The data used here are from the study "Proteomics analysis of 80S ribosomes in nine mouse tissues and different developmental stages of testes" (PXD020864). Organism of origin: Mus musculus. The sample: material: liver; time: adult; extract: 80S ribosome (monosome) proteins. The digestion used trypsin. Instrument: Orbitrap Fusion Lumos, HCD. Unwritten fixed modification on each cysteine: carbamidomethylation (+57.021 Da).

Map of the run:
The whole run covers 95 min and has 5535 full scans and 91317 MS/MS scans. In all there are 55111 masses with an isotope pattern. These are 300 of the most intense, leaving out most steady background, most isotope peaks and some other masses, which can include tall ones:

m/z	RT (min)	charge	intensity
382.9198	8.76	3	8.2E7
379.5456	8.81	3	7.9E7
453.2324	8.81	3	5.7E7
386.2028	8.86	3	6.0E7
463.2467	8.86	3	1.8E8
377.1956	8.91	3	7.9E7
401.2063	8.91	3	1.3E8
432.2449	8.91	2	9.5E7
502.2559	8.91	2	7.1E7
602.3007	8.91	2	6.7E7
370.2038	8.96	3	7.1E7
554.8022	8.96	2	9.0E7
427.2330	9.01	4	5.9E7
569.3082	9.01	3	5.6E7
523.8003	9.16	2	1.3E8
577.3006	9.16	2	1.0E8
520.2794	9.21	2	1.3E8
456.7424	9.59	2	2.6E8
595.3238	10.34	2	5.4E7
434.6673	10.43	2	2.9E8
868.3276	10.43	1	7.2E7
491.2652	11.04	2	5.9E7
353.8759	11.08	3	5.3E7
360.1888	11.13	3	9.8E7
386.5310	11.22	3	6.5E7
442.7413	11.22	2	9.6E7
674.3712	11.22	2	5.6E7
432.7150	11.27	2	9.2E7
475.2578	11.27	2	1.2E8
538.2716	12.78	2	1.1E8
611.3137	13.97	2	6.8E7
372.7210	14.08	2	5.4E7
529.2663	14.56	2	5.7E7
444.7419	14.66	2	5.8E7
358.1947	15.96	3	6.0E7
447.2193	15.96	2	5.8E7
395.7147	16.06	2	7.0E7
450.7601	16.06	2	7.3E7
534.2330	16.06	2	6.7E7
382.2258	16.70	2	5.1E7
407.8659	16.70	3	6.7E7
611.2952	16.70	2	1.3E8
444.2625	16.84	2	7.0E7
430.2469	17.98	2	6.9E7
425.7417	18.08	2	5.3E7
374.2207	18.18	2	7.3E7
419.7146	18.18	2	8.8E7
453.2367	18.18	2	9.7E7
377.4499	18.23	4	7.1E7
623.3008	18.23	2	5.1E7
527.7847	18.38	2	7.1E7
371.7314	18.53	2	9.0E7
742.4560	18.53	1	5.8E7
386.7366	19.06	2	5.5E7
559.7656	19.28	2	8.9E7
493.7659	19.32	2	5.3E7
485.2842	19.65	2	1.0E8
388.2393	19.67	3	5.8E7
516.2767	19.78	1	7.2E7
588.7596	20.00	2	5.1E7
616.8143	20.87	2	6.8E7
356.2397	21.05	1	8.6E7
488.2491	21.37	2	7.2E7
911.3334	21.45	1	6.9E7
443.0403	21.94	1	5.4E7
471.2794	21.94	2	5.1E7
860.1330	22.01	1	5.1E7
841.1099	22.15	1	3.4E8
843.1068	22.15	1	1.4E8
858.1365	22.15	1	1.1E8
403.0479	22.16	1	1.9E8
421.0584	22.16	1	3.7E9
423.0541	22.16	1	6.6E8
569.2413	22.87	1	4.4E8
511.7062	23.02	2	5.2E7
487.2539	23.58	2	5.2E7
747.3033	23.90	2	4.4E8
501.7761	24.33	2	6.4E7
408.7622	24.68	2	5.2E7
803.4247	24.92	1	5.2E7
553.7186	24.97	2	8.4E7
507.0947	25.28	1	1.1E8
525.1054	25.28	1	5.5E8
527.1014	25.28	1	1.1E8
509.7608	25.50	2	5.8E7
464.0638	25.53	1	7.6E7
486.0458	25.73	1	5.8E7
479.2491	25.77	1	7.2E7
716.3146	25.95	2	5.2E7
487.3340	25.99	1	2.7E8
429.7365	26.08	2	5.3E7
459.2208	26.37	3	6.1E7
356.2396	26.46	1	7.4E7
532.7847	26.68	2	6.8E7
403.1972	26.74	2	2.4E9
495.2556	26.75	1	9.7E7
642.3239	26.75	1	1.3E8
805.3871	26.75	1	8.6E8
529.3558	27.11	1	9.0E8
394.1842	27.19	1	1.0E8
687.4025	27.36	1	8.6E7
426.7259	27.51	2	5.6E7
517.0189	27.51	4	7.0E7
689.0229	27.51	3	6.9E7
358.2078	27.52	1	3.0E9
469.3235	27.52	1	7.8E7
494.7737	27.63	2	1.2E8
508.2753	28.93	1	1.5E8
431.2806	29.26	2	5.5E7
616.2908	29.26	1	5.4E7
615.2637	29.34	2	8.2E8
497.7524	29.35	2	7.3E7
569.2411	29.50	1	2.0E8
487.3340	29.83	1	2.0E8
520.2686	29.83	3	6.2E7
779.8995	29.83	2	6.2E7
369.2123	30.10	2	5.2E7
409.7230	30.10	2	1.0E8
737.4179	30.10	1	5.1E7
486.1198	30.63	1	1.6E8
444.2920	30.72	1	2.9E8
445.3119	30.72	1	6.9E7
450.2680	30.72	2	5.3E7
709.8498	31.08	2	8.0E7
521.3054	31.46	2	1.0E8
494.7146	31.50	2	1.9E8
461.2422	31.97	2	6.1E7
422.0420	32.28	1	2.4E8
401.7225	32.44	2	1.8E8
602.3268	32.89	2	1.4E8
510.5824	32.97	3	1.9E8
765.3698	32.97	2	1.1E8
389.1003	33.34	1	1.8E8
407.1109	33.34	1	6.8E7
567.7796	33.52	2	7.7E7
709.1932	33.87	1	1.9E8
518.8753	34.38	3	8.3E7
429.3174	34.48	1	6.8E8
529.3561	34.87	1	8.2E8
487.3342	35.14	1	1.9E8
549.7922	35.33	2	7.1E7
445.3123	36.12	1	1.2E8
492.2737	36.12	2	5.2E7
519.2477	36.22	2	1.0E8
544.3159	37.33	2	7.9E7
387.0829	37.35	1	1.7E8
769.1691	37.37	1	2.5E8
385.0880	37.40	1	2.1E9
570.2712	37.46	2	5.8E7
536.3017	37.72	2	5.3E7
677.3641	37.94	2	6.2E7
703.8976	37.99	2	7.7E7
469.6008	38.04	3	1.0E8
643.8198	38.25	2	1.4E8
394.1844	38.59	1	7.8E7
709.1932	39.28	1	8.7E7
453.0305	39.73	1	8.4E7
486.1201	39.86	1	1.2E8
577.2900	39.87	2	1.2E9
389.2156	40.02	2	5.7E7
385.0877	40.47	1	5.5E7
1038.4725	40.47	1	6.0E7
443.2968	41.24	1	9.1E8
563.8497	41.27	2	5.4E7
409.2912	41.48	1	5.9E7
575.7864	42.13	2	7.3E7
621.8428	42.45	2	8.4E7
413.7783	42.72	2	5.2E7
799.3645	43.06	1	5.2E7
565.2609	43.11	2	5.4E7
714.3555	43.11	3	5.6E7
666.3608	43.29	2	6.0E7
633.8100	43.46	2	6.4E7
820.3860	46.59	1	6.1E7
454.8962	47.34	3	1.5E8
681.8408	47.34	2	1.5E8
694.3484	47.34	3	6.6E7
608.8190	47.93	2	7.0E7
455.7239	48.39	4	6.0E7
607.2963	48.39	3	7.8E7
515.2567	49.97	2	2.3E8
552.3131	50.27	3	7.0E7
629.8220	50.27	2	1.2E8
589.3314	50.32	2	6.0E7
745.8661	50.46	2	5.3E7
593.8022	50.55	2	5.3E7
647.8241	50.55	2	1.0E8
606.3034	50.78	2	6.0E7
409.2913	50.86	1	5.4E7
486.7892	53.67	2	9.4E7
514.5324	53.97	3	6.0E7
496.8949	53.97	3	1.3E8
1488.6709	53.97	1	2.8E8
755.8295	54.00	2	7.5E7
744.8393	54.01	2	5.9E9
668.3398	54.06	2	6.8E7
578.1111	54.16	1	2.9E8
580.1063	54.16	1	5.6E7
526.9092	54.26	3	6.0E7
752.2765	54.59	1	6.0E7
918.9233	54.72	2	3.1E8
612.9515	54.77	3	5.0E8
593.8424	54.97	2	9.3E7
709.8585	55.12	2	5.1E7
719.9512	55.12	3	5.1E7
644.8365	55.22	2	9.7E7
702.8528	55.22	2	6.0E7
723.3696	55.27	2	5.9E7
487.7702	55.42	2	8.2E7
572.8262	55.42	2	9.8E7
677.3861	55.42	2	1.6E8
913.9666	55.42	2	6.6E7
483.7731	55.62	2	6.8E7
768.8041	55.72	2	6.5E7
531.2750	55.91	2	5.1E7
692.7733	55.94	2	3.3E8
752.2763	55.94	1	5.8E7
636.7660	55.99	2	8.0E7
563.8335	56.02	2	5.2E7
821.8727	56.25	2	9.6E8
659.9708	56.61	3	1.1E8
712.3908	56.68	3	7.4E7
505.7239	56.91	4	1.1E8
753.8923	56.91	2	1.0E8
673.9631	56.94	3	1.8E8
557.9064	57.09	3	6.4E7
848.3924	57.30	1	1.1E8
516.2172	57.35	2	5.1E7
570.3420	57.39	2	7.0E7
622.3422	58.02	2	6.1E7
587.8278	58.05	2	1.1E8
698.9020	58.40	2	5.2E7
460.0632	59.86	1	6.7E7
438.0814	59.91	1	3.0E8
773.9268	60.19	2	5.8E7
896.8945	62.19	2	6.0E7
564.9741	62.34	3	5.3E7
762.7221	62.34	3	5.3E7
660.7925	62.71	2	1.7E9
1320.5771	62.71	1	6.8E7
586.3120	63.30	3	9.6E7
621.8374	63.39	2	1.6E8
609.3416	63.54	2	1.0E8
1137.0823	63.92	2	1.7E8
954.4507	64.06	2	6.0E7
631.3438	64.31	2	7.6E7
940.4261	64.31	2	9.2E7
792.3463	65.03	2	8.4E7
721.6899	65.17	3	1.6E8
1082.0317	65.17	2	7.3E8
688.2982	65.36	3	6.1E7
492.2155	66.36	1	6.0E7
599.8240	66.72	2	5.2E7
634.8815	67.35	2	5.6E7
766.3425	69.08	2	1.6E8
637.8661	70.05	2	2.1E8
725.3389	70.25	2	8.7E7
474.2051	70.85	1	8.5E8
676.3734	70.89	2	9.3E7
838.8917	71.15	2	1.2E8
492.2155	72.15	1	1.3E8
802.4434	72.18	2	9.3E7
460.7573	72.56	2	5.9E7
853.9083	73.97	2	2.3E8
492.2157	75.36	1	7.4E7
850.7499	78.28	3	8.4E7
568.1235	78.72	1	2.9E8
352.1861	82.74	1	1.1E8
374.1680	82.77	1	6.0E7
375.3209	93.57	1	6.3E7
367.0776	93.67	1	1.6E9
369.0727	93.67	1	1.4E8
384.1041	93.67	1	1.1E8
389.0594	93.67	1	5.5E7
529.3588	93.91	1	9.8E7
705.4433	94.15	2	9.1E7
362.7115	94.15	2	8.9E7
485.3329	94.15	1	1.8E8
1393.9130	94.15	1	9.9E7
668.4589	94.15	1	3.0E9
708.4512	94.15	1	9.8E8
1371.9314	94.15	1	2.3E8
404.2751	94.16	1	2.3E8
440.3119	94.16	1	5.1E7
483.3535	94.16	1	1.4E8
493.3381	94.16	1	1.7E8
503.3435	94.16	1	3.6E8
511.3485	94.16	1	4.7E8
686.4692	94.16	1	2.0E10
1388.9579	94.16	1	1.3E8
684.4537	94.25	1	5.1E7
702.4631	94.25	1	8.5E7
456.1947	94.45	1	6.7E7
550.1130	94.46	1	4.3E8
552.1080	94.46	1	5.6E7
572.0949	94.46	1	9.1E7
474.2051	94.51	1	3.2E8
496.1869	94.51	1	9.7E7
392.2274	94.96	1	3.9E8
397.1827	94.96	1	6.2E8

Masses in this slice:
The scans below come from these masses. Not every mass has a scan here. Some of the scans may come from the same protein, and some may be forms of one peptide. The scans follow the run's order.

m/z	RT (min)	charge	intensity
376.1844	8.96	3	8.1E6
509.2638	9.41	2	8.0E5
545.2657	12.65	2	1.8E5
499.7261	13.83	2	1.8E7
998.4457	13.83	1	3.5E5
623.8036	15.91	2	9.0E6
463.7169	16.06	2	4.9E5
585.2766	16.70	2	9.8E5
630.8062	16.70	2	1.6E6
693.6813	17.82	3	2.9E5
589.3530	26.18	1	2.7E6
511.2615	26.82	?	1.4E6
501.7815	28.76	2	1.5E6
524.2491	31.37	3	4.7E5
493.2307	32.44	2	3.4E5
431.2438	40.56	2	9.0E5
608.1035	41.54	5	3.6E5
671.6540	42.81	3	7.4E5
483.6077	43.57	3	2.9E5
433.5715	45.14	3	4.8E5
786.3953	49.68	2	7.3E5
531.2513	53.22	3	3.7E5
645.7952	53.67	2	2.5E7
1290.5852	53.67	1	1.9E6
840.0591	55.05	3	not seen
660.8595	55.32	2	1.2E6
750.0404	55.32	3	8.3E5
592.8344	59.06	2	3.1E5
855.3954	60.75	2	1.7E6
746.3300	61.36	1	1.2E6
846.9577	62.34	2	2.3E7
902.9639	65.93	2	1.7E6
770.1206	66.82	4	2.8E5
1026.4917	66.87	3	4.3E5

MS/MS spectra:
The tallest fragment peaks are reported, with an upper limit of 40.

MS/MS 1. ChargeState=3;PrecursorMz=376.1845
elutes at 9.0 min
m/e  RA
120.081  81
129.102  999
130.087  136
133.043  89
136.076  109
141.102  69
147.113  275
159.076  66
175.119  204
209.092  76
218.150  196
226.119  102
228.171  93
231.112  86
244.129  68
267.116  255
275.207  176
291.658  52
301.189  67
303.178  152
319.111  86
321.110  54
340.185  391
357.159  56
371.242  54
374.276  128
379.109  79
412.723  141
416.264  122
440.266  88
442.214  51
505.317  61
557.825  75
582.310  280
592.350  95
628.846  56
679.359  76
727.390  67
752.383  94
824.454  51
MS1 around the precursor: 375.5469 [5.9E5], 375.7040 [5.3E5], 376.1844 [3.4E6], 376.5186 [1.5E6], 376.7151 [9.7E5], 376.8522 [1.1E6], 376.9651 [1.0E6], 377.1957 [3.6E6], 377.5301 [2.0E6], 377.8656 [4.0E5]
Peptide call: DKMCSMVKK 0.99
Assigned peaks: y1-H2O+ 129.10 | y1-NH3+ 130.09 | C(cam) immonium 133.04 | y1+ 147.11 | b2-H2O+ 226.12 | b2+ 244.13 | y2+ 275.21 | b3-H2O+ 357.16 | y3+ 374.28 | int(MCS) 379.11 | y7++ 442.21 | y4+ 505.32 | y5+ 592.35 | y6+ 752.38

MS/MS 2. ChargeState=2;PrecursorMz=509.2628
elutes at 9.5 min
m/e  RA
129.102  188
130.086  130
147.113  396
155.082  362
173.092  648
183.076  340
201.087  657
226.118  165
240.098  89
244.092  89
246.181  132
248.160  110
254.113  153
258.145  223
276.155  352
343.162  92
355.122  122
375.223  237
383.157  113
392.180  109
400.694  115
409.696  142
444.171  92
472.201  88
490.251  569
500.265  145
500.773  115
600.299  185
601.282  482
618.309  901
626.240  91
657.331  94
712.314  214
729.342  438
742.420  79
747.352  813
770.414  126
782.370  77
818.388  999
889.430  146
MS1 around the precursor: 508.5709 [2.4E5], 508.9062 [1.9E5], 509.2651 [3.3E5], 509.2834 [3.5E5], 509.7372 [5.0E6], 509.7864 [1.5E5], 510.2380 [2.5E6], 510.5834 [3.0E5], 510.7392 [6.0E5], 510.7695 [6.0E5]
Peptide call: NDLEKGDVK 0.90
Assigned peaks: y1-H2O+ 129.10 | y1-NH3+ 130.09 | y1+ 147.11 | y2+ 246.18 | b3+ 343.16 | b4+ 472.20 | parent-H2O++ 500.27 | b5+ 600.30
Probable second peptide in the scan: EAAEQDVEK (2+), giving b2+ 201.09 | y2+ 276.16 | y3+ 375.22 | y4+ 490.25 | y5+ 618.31 | y6+ 747.35 | y7+ 818.39 | y8+ 889.43

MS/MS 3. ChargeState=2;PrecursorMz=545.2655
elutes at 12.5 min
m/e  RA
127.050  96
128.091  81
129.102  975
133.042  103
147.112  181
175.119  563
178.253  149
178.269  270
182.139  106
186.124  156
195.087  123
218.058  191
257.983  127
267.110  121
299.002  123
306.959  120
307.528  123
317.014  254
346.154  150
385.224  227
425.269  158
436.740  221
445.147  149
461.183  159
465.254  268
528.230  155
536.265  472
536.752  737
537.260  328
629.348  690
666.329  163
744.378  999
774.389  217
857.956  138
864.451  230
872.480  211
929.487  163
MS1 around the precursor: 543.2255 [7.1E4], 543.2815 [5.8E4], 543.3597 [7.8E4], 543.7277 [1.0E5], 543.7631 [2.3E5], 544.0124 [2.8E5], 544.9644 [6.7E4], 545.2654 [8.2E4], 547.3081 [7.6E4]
Peptide call: CGKDGFHIR 0.99
Assigned peaks: a1+ 133.04 | y1+ 175.12 | int(GK) 186.12 | b2+ 218.06 | b3+ 346.15 | y3+ 425.27 | y7++ 436.74 | b4+ 461.18 | y8++ 465.25 | parent-H2O++ 536.27 | parent-NH3++ 536.75 | y5+ 629.35 | y6+ 744.38 | y7+ 872.48 | y8+ 929.49

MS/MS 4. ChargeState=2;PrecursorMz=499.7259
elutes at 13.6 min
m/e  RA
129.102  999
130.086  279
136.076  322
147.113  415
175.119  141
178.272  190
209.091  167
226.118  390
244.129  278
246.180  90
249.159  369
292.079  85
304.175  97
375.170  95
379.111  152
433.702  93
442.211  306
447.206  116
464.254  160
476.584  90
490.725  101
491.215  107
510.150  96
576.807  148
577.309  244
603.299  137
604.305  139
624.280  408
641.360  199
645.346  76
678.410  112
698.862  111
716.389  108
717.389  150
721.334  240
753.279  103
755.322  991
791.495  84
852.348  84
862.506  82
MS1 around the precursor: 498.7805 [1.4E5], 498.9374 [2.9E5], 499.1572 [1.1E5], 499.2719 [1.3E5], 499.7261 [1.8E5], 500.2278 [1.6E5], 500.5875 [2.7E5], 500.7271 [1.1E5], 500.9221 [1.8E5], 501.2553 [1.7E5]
Relative to scan 1, this peptide measures about 128.09 Da lighter. Recurring here: scan 1's b2+ and y1+. Shifted by that mass: scan 1's y3+ to 246.18 (y2+ here), y5+ to 464.25 (y4+ here), y6+ to 624.28 (y5+ here).
Peptide call: DKMCSMVK 0.99
Assigned peaks: y1-H2O+ 129.10 | y1-NH3+ 130.09 | y1+ 147.11 | b2-H2O+ 226.12 | b2+ 244.13 | y2+ 246.18 | int(MC) 292.08 | b3+ 375.17 | int(MCS) 379.11 | y7-NH3++ 433.70 | y7++ 442.21 | y4+ 464.25 | parent-H2O++ 490.73 | parent-NH3++ 491.22 | int(MCSM) 510.15 | y5+ 624.28 | b6+ 753.28 | y6+ 755.32 | b7+ 852.35

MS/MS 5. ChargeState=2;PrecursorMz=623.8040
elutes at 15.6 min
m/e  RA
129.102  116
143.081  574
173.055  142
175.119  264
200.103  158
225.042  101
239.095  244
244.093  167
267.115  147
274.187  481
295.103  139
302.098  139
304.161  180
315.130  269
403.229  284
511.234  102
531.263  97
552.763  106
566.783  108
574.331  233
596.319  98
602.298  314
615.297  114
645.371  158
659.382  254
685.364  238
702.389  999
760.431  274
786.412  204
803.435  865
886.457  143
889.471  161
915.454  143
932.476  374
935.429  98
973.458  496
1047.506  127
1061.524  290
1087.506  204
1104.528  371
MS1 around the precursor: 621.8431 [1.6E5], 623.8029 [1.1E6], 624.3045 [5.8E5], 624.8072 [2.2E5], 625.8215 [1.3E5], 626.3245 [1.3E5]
Peptide call: AAGDETGAK[+43.0058]VER 0.90
Assigned peaks: b2+ 143.08 | int(GD) 173.06 | y1+ 175.12 | b3+ 200.10 | int(AGD) 244.09 | int(GDE) 302.10 | y2+ 304.16 | b4+ 315.13 | y3+ 403.23 | y10++ 552.76 | y4+ 574.33 | parent-NH3++ 615.30 | y5+ 645.37 | y6-NH3+ 685.36 | y6+ 702.39 | y7-NH3+ 786.41 | y7+ 803.44 | y8-NH3+ 915.45 | y8+ 932.48 | y9+ 1047.51 | y10-NH3+ 1087.51 | y10+ 1104.53

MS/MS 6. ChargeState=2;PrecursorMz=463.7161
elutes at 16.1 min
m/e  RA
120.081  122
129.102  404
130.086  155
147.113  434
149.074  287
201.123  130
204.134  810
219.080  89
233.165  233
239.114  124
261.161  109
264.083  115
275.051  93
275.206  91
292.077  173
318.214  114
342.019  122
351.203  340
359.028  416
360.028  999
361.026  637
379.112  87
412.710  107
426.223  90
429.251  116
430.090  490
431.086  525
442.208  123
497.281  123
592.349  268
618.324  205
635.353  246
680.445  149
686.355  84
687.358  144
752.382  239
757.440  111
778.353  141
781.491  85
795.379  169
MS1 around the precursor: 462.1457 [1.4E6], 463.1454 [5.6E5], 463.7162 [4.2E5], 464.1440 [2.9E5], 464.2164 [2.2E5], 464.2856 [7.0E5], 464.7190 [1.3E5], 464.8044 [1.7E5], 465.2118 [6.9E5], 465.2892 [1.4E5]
Peptide call: MCSMVK[+43.0058]K 0.85
Assigned peaks: y1-H2O+ 129.10 | y1-NH3+ 130.09 | y1+ 147.11 | a2+ 264.08 | b2+ 292.08 | y2+ 318.21 | b3+ 379.11 | y5-NH3+ 618.32 | y5+ 635.35 | y6-NH3+ 778.35 | y6+ 795.38

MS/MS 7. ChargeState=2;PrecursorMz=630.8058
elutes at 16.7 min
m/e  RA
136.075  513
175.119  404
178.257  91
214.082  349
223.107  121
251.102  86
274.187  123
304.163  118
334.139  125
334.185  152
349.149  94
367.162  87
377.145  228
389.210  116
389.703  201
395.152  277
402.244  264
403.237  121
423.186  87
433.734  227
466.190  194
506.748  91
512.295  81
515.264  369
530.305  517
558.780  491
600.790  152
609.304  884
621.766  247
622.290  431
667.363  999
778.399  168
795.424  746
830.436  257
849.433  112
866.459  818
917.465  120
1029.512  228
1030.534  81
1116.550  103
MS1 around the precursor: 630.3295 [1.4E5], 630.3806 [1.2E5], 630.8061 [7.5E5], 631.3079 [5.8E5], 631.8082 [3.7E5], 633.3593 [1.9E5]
Peptide call: [+43.0058]-TSYAQHQQVR 0.90
Assigned peaks: Y immonium 136.08 | y1+ 175.12 | b2-H2O+ 214.08 | int(SY-CO) 223.11 | int(SY) 251.10 | y2+ 274.19 | y5++ 334.19 | a3+ 367.16 | b3-H2O+ 377.15 | y6-NH3++ 389.70 | b3+ 395.15 | y3+ 402.24 | y7++ 433.73 | b4+ 466.19 | y8-NH3++ 506.75 | y4-H2O+ 512.30 | y8++ 515.26 | y4+ 530.31 | y9++ 558.78 | parent-NH3++ 622.29 | y5+ 667.36 | y6-NH3+ 778.40 | y6+ 795.42 | y7-NH3+ 849.43 | y7+ 866.46 | y8+ 1029.51 | y9+ 1116.55

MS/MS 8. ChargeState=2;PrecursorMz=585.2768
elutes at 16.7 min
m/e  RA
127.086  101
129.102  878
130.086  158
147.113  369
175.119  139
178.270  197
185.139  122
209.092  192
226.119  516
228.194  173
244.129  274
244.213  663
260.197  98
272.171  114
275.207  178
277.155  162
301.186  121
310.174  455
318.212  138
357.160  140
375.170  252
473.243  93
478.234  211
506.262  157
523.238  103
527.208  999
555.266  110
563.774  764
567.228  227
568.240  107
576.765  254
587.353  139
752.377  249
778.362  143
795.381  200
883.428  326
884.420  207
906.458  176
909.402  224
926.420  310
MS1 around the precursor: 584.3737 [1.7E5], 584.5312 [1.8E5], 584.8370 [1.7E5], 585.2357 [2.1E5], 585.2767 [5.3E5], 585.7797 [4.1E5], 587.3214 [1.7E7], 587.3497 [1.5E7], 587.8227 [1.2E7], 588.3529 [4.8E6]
Against scan 1, the neutral mass is about 43.01 Da heavier. The peaks in common include scan 1's b2+ and y1+. Shifted by that mass: scan 1's y2+ to 318.21, y6+ to 795.38.
Peptide call: DKMCSMVK[+43.0058]K 0.90
Assigned peaks: y1-H2O+ 129.10 | y1-NH3+ 130.09 | y1+ 147.11 | b2-H2O+ 226.12 | b2+ 244.13 | y2-NH3+ 301.19 | y2+ 318.21 | b3-H2O+ 357.16 | b3+ 375.17 | parent-NH3++ 576.77 | y6-NH3+ 778.36 | y6+ 795.38 | y7-NH3+ 909.40 | y7+ 926.42

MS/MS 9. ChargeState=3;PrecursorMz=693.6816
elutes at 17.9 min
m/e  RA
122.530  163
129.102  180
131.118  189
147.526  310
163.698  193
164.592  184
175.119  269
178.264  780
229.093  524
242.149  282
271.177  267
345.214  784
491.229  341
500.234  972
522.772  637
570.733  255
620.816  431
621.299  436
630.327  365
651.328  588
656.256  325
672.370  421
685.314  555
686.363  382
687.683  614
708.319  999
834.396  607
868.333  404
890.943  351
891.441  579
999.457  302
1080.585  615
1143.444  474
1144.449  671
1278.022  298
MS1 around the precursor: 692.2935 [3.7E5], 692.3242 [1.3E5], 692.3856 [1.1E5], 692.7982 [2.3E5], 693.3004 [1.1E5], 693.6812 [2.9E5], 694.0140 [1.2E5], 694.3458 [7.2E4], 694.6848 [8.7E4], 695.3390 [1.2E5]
Peptide call: GAGLLQRPGTEPGHSAGSSGSR 0.90
Assigned peaks: y1+ 175.12 | int(AGL) 242.15 | y11-H2O++ 491.23 | y11++ 500.23 | y7+ 621.30 | b14++ 686.36 | parent-H2O+++ 687.68 | y8+ 708.32 | y17++ 834.40 | y18++ 890.94 | y18++ iso1 891.44 | y11+ 999.46 | b11+ 1080.59

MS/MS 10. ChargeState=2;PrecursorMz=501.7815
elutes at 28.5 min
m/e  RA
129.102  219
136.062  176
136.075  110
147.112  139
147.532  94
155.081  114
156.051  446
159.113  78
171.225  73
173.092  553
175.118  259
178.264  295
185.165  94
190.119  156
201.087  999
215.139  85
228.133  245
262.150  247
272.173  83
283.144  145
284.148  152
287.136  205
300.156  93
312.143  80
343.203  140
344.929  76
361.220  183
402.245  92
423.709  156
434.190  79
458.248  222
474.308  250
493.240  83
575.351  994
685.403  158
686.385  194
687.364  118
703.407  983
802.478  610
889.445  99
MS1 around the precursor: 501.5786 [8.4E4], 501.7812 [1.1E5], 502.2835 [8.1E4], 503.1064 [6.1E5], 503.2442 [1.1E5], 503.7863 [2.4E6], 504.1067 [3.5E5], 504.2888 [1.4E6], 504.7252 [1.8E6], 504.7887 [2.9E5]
Peptide call: AEVQTLVSR 0.99
Assigned peaks: a2+ 173.09 | y1+ 175.12 | b2+ 201.09 | int(TL) 215.14 | int(VQ) 228.13 | y2+ 262.15 | b3+ 300.16 | y3-H2O+ 343.20 | y3+ 361.22 | y4+ 474.31 | y5+ 575.35 | y6-H2O+ 685.40 | y6-NH3+ 686.39 | y6+ 703.41 | y7+ 802.48

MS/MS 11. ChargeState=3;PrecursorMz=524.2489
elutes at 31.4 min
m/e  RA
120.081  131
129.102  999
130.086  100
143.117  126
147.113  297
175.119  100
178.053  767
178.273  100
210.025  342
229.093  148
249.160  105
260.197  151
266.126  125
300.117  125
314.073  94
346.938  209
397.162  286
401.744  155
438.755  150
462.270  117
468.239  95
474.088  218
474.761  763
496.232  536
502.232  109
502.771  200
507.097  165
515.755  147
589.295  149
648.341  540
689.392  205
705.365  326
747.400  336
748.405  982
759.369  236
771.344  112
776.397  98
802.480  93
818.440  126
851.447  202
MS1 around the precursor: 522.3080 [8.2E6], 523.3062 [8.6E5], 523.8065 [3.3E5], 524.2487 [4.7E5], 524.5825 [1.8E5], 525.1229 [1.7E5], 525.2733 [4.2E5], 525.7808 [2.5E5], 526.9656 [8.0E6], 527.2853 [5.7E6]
Peptide call: AGHMVPSDQGEMALK 0.99
Assigned peaks: y1-H2O+ 129.10 | y1-NH3+ 130.09 | y1+ 147.11 | y2+ 260.20 | b3+ 266.13 | int(PSD) 300.12 | b4+ 397.16 | y4+ 462.27 | a5+ 468.24 | b5+ 496.23 | y6+ 648.34 | y7-NH3+ 759.37 | y7+ 776.40

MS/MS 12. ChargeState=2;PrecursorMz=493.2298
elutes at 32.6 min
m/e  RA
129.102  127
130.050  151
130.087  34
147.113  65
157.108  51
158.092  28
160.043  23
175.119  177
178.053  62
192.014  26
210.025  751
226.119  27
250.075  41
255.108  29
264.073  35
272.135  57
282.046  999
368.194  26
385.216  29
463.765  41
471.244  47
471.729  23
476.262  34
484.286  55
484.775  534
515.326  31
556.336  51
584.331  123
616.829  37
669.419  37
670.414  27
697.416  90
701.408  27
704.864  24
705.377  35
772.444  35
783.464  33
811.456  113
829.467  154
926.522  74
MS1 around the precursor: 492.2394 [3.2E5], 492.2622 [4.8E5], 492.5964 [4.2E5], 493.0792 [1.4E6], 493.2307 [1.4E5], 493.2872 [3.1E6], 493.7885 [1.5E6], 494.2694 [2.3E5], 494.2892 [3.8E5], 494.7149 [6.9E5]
Peptide call: not identified

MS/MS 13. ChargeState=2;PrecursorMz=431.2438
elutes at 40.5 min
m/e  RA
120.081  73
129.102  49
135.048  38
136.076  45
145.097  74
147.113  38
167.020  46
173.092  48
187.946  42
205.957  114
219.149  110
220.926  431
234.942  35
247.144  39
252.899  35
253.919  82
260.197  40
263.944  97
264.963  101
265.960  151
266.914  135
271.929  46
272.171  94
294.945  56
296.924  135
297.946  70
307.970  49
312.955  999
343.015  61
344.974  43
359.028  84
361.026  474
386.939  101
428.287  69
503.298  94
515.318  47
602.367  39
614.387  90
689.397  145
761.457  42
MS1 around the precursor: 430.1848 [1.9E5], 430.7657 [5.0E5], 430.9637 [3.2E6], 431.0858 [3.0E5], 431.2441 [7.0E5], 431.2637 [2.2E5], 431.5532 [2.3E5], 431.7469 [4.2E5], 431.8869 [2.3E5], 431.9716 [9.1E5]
Peptide call: ATSVGWLK 0.90
Assigned peaks: y1-H2O+ 129.10 | a2+ 145.10 | y1+ 147.11 | b2+ 173.09 | y2+ 260.20 | y4+ 503.30 | y5+ 602.37 | y6+ 689.40
Probable second peptide in the scan: VFVSPLAK (2+), giving b2+ 247.14 | y4+ 428.29 | y5+ 515.32 | y6+ 614.39 | y7+ 761.46

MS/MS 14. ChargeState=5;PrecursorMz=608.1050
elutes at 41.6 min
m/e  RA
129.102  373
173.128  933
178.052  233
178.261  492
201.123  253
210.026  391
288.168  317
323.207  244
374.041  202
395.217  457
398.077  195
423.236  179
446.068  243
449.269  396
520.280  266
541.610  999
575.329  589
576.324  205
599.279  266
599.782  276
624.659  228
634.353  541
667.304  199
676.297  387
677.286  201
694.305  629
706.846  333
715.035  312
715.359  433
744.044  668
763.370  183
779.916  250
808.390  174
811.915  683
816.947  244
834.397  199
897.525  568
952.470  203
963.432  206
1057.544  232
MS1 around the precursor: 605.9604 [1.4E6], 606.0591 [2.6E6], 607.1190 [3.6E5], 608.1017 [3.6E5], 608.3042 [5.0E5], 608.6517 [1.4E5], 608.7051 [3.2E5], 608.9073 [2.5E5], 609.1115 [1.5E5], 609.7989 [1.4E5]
Peptide call: KYEDGTISSNATHVEHPLCPPKPGFVR 0.90
Assigned peaks: y5++ 288.17 | int(PPK) 323.21 | y11+++ 423.24 | y8++ 449.27 | y5+ 575.33 | y11++ 634.35 | b6-H2O+ 676.30 | b6-NH3+ 677.29 | b6+ 694.31 | y19+++ 715.04 | y20+++ 744.04 | y14++ 816.95 | y8+ 897.53 | b9-H2O+ 963.43

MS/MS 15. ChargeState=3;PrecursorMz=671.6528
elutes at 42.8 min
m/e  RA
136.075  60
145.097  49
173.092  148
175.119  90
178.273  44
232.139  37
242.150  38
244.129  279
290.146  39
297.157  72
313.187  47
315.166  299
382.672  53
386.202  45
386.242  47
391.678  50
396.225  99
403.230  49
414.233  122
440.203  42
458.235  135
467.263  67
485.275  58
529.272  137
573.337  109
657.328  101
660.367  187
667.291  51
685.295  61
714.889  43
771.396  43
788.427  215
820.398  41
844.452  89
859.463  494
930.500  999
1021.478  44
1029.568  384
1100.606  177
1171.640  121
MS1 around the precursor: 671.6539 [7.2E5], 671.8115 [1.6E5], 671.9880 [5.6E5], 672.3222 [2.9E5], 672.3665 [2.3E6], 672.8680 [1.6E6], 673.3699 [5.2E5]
Peptide call: EGPHYTPPISNYQAPEGR 0.99
Assigned peaks: Y immonium 136.08 | y1+ 175.12 | y2+ 232.14 | b7-H2O++ 382.67 | b7++ 391.68 | b8++ 440.20 | y4+ 458.24 | y5+ 529.27 | y6+ 657.33 | b6-H2O+ 667.29 | b6+ 685.30 | y7+ 820.40 | y9+ 1021.48
Probable second peptide in the scan: TAAAVAAQSGILDR (2+), giving b2+ 173.09 | b3+ 244.13 | y2+ 290.15 | b4+ 315.17 | y3+ 403.23 | b5+ 414.23 | b6+ 485.28 | y5+ 573.34 | y6+ 660.37 | b9+ 771.40 | y7+ 788.43 | y8+ 859.46 | y9+ 930.50 | y10+ 1029.57 | y11+ 1100.61 | y12+ 1171.64

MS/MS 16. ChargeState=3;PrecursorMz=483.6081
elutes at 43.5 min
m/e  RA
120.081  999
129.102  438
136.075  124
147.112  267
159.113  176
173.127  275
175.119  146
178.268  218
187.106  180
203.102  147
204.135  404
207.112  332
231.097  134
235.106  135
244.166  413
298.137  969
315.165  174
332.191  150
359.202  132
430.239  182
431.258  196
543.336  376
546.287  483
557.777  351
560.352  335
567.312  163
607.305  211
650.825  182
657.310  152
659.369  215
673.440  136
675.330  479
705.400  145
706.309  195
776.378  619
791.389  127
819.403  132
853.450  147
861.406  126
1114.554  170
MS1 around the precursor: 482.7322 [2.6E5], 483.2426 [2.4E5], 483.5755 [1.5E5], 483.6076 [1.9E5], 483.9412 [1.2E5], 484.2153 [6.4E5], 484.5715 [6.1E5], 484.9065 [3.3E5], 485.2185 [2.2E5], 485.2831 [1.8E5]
Peptide call: KFK[+43.0058]LITEDVQGK 0.45; alternatively K[+43.0058]FKLITEDVQGK 0.30; alternatively [+43.0058]-KFKLITEDVQGK 0.15
Assigned peaks (top candidate): F immonium 120.08 | y1-H2O+ 129.10 | y1+ 147.11 | y2-NH3+ 187.11 | int(TE-CO) 203.10 | y2+ 204.14 | int(TE) 231.10 | y3-NH3+ 315.17 | y3+ 332.19 | b3-NH3+ 430.24 | y4+ 431.26 | b4-NH3+ 543.34 | y5+ 546.29 | b4+ 560.35 | y6-H2O+ 657.31 | b5+ 673.44 | y6+ 675.33 | y7+ 776.38

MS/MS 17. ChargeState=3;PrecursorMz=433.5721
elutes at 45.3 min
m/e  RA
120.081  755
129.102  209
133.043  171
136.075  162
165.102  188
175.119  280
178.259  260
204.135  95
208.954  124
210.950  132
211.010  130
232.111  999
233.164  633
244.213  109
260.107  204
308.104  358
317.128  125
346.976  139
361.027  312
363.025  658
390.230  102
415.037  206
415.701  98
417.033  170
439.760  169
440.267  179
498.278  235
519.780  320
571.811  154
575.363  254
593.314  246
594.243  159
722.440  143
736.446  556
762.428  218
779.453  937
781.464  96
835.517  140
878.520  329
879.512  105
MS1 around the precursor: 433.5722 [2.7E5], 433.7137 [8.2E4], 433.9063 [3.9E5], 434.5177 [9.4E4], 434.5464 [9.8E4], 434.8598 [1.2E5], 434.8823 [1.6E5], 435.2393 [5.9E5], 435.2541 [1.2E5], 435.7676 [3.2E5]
Peptide call: LFCVGFTK[+43.0058]KR 0.55; alternatively LFCVGFTKK[+43.0058]R 0.35
Assigned peaks (top candidate): F immonium 120.08 | C(cam) immonium 133.04 | y1+ 175.12 | int(CV-CO) 232.11 | a2+ 233.16 | int(CV) 260.11 | int(FC) 308.10 | int(CVG) 317.13 | y6++ 390.23 | y7++ 439.76 | y8++ 519.78 | y4+ 575.36 | y9++ 593.31 | y6-NH3+ 762.43 | y6+ 779.45 | y7+ 878.52

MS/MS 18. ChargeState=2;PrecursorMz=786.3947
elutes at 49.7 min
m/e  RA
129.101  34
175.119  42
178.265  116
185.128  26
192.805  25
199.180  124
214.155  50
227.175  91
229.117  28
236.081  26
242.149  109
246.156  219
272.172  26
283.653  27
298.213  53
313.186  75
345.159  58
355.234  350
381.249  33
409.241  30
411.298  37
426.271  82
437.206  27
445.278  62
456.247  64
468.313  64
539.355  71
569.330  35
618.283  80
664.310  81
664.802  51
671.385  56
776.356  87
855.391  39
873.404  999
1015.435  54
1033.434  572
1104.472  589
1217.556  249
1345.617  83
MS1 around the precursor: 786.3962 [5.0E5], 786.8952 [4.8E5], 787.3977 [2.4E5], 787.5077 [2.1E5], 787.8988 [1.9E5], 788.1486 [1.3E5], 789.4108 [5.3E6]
Peptide call: LLQLACPGTGEADAR 0.99
Assigned peaks: y1+ 175.12 | int(LA) 185.13 | a2+ 199.18 | int(LQ-CO) 214.16 | b2+ 227.18 | int(LQ) 242.15 | y2+ 246.16 | int(QLA) 313.19 | int(LAC) 345.16 | b3+ 355.23 | int(LQLA) 426.27 | y9++ 437.21 | b4+ 468.31 | b5+ 539.36 | y6+ 618.28 | y13-H2O++ 664.31 | y13-NH3++ 664.80 | y8+ 776.36 | y9-H2O+ 855.39 | y9+ 873.40 | y10+ 1033.43 | y11+ 1104.47 | y12+ 1217.56 | y13+ 1345.62

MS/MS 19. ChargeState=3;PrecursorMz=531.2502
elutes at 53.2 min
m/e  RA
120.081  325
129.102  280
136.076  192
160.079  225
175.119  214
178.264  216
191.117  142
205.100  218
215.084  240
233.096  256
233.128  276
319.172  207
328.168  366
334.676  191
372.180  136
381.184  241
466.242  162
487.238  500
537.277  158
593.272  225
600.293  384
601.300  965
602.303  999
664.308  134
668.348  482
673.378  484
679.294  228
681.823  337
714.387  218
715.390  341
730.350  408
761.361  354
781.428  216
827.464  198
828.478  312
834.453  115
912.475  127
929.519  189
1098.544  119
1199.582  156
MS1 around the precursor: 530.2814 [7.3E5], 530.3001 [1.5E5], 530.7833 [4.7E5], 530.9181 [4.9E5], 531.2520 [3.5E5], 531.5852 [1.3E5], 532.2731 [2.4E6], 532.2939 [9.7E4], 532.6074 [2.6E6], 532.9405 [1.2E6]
Peptide call: no confident match

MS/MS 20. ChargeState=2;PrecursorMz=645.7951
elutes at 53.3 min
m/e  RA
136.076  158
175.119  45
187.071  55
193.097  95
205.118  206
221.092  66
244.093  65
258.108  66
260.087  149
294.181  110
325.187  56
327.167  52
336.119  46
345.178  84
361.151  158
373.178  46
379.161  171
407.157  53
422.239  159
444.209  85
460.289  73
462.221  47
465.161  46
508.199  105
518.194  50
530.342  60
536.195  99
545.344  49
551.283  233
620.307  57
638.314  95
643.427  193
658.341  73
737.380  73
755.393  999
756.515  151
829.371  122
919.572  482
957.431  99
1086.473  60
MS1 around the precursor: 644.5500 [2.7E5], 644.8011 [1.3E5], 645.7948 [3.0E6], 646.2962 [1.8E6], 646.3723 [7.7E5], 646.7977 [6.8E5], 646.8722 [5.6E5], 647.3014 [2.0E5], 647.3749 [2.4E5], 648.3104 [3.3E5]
Peptide call: ADGYEPPVQESV 0.99
Assigned peaks: Y immonium 136.08 | b2+ 187.07 | int(GY-CO) 193.10 | y2+ 205.12 | int(GY) 221.09 | b3+ 244.09 | int(QE) 258.11 | int(PPV) 294.18 | int(PVQ) 325.19 | int(DGY) 336.12 | a4+ 379.16 | b4+ 407.16 | int(PPVQ) 422.24 | y4-H2O+ 444.21 | y4+ 462.22 | int(DGYE) 465.16 | b5+ 536.20 | int(PPVQE) 551.28 | int(PPVQES) 638.31 | y6+ 658.34 | y7-H2O+ 737.38 | y7+ 755.39 | b8+ 829.37 | b9+ 957.43 | b10+ 1086.47
Probable second peptide in the scan: SDGIYIINLKR (2+), giving y1+ 175.12 | b3+ 260.09 | y4+ 530.34 | y5+ 643.43 | y7+ 919.57

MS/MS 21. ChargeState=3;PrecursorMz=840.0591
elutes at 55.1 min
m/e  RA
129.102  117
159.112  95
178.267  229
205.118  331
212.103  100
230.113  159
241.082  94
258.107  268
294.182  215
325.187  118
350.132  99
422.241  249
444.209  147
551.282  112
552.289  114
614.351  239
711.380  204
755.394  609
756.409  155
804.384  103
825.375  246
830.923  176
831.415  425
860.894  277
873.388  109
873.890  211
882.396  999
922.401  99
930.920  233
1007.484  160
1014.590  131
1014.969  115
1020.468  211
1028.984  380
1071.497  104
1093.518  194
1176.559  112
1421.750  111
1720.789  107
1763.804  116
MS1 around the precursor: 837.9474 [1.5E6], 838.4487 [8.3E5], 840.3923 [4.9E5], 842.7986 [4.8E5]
Peptide call: no confident match

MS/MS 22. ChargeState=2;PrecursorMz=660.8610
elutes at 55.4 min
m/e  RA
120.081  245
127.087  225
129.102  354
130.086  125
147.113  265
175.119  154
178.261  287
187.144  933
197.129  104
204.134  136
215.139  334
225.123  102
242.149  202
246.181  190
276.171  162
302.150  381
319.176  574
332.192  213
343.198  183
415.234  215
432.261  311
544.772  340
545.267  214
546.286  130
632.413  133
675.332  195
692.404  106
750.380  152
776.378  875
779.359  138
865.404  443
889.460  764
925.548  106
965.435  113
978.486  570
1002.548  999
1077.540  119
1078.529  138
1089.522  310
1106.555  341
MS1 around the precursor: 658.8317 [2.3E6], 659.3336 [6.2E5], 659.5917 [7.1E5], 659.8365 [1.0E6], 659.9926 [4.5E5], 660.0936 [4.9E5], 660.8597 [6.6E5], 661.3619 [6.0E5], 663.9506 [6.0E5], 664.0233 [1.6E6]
Peptide call: FK[+43.0058]LITEDVQGK 0.70; alternatively [+43.0058]-FKLITEDVQGK 0.15
Assigned peaks (top candidate): F immonium 120.08 | y1-H2O+ 129.10 | y1-NH3+ 130.09 | y1+ 147.11 | int(IT-CO) 187.14 | int(IT-H2O) 197.13 | y2+ 204.13 | int(IT) 215.14 | b2-NH3+ 302.15 | b2+ 319.18 | y3+ 332.19 | b3-NH3+ 415.23 | b3+ 432.26 | y5+ 546.29 | y6+ 675.33 | y7+ 776.38 | y8+ 889.46 | y9+ 1002.55

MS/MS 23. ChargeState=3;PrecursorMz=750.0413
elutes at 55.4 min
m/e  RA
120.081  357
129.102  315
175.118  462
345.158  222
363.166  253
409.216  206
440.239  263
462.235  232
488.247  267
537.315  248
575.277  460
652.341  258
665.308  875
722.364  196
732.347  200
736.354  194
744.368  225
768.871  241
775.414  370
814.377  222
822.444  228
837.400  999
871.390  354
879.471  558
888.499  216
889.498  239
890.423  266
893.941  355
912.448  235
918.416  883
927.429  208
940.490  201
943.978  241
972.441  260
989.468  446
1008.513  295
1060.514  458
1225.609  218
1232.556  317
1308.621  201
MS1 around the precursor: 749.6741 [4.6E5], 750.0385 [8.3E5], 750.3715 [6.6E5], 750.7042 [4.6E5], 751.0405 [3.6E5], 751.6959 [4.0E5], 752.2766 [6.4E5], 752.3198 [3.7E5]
Peptide call: FSQVLHDIGENEGGIDKFSR 0.90
Assigned peaks: F immonium 120.08 | y1+ 175.12 | b3-H2O+ 345.16 | b3+ 363.17 | y3+ 409.22 | y8++ 440.24 | b4+ 462.24 | y4+ 537.32 | y5+ 652.34 | parent-NH3+++ 744.37 | y14++ 768.87 | y7+ 822.44 | y15++ 837.40 | y8+ 879.47 | y16++ 893.94 | b8+ 940.49 | y9+ 1008.51 | y12+ 1308.62

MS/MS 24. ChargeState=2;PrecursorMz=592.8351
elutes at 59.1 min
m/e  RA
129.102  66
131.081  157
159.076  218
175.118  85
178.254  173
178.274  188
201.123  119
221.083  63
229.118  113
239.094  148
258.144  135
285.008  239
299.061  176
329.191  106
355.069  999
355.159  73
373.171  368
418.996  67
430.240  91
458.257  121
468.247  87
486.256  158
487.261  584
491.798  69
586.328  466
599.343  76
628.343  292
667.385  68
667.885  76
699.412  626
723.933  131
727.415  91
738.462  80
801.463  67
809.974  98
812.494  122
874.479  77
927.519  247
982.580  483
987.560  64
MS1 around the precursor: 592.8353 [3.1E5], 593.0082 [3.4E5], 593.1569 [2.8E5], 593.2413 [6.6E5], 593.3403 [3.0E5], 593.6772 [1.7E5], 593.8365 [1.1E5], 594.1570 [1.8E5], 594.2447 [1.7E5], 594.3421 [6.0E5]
Peptide call: SGIDILVGTPGR 0.99
Assigned peaks: int(GT-CO) 131.08 | int(GT) 159.08 | y1+ 175.12 | int(ID-CO) 201.12 | int(ID) 229.12 | b3+ 258.14 | y3+ 329.19 | b4-H2O+ 355.16 | b4+ 373.17 | y4+ 430.24 | a5+ 458.26 | b5-H2O+ 468.25 | b5+ 486.26 | y5+ 487.26 | y6+ 586.33 | b6+ 599.34 | y7+ 699.41 | y8+ 812.49 | y9+ 927.52

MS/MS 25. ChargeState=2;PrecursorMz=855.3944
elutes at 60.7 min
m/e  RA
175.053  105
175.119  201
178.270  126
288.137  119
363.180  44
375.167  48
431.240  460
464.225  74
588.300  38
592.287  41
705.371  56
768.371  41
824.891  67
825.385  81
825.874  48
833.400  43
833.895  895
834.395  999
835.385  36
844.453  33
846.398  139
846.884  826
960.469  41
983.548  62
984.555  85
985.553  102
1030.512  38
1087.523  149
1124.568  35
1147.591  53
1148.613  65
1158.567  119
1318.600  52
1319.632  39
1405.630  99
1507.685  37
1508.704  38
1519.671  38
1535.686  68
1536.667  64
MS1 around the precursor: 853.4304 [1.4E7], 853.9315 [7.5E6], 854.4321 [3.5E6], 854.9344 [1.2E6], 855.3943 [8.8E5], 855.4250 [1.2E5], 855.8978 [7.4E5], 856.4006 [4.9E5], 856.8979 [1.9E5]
Peptide call: [+43.0058]-MLSCAGADRLQTGMR 0.90
Assigned peaks: b1+ 175.05 | y1+ 175.12 | b2+ 288.14 | y3+ 363.18 | b3+ 375.17 | y7++ 431.24 | y4+ 464.23 | y11++ 588.30 | y5+ 592.29 | y6+ 705.37 | y14++ 768.37 | y7-NH3+ 844.45 | parent-H2O++ 846.40 | parent-NH3++ 846.88 | y9-NH3+ 1030.51 | y10-NH3+ 1087.52 | y11-NH3+ 1158.57 | y12-NH3+ 1318.60 | y13-NH3+ 1405.63 | a14+ 1507.69 | b14+ 1535.69

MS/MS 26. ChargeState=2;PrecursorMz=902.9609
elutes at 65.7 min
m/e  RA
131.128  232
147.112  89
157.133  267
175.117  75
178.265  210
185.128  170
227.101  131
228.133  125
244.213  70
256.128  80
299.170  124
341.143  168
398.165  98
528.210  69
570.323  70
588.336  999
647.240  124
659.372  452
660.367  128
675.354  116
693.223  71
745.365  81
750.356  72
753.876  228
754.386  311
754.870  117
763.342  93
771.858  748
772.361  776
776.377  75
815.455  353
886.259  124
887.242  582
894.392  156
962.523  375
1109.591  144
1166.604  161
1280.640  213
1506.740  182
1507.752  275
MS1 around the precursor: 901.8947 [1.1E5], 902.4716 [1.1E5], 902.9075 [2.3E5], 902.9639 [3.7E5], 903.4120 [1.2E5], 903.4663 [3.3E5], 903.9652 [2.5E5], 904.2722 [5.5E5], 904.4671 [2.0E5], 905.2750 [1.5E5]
Peptide call: AINPENGFFGVAPGTSVK 0.99
Assigned peaks: y1+ 147.11 | a2+ 157.13 | b2+ 185.13 | int(PE) 227.10 | int(IN) 228.13 | int(PGT) 256.13 | b3+ 299.17 | int(NPE) 341.14 | int(PENG) 398.17 | y6-H2O+ 570.32 | y6+ 588.34 | y7+ 659.37 | y15-NH3++ 745.37 | y15++ 753.88 | y9+ 815.46 | y10+ 962.52 | y11+ 1109.59 | y12+ 1166.60 | y13+ 1280.64 | y15+ 1506.74 | y15+ iso1 1507.75

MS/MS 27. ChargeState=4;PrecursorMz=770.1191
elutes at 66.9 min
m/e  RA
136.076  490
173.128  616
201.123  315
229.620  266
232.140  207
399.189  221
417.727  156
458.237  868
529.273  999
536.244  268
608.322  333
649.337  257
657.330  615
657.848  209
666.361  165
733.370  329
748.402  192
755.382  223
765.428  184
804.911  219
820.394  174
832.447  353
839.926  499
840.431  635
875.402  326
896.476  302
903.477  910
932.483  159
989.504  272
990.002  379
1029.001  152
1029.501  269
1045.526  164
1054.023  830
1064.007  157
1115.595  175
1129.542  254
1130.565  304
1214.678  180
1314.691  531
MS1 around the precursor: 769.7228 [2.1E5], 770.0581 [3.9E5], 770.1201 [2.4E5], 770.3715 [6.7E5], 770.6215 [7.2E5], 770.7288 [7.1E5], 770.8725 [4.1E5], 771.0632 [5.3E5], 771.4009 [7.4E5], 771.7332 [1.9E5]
Compared with scan 15, this peptide measures about 1064.51 Da heavier. Shared peaks include that scan's y2+, y4+, y5+, y6+ and y7+.
Peptide call: DTSLFPFEKEGPHYTPPISNYQAPEGR 0.90
Assigned peaks: Y immonium 136.08 | y4++ 229.62 | y2+ 232.14 | b4-H2O+ 399.19 | y4+ 458.24 | y5+ 529.27 | y6+ 657.33 | y7+ 820.39 | b15++ 875.40 | b18++ 1029.00 | b18++ iso1 1029.50 | b19-NH3++ 1064.01 | b20++ 1129.54

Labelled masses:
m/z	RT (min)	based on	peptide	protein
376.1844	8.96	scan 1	DKMCSMVKK	Rps3a
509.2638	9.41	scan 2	NDLEKGDVK	Copb1
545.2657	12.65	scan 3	CGKDGFHIR	Rpl10 (or a close relative)
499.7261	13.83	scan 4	DKMCSMVK	Rps3a
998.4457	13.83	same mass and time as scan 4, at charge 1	DKMCSMVK	Rps3a
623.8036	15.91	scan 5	AAGDETGAK[+43.0058]VER	Rps3a
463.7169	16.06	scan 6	MCSMVK[+43.0058]K	Rps3a
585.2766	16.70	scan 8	DKMCSMVK[+43.0058]K	Rps3a
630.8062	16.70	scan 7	[+43.0058]-TSYAQHQQVR	Rps3a
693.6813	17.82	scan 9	GAGLLQRPGTEPGHSAGSSGSR	Gltpd2
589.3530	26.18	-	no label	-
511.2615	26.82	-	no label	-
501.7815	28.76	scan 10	AEVQTLVSR	Chdh
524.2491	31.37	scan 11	AGHMVPSDQGEMALK	Scpep1
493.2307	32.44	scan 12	no label	-
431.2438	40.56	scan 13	ATSVGWLK	Chdh
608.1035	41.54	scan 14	KYEDGTISSNATHVEHPLCPPKPGFVR	Stard5
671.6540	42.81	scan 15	EGPHYTPPISNYQAPEGR	Mrpl40
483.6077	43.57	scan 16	KFK[+43.0058]LITEDVQGK (site uncertain)	Rps3a
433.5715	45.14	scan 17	LFCVGFTK[+43.0058]KR (site uncertain)	Rps3a
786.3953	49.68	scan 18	LLQLACPGTGEADAR	Gltpd2
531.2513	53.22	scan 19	no label	-
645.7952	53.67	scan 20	ADGYEPPVQESV	Rps3a
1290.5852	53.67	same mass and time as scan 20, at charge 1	ADGYEPPVQESV	Rps3a
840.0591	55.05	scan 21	no label	-
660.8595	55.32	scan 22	FK[+43.0058]LITEDVQGK (site uncertain)	Rps3a
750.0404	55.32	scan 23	FSQVLHDIGENEGGIDKFSR	Gbe1
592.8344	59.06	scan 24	SGIDILVGTPGR	Ddx21
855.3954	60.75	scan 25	[+43.0058]-MLSCAGADRLQTGMR	Rpl10 (or a close relative)
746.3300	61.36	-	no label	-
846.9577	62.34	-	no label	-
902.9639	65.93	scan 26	AINPENGFFGVAPGTSVK	Pck1
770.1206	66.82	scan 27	DTSLFPFEKEGPHYTPPISNYQAPEGR	Mrpl40
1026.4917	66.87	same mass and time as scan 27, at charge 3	DTSLFPFEKEGPHYTPPISNYQAPEGR	Mrpl40

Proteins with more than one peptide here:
- Scans 1, 4, 5, 6, 7, 8, 16, 17, 20 and 22: 9 peptides of Small ribosomal subunit protein eS1 (Rps3a, P97351). These scans cover residues 83-94, 108-116, 137-146, 153-162 and 241-264 of its 264 residues.
- Scans 3 and 25: 2 peptides of Large ribosomal subunit protein uL16 (Rpl10, Q6ZWV3). These scans cover residues 80-88 and 102-116 of its 214 residues. Each could also come from a close relative.
- Scans 9 and 18: 2 peptides of Glycolipid transfer protein domain-containing protein 2 (Gltpd2, Q8K0R6). These scans cover residues 190-211 and 277-291 of its 321 residues.
- Scans 10 and 13: 2 peptides of Choline dehydrogenase, mitochondrial (Chdh, Q8BJ64). These scans cover residues 258-266 and 431-438 of its 596 residues.
- Scans 15 and 27: 2 peptides of Large ribosomal subunit protein mL40 (Mrpl40, Q9Z2Q5). These scans cover residues 165-191 of its 206 residues.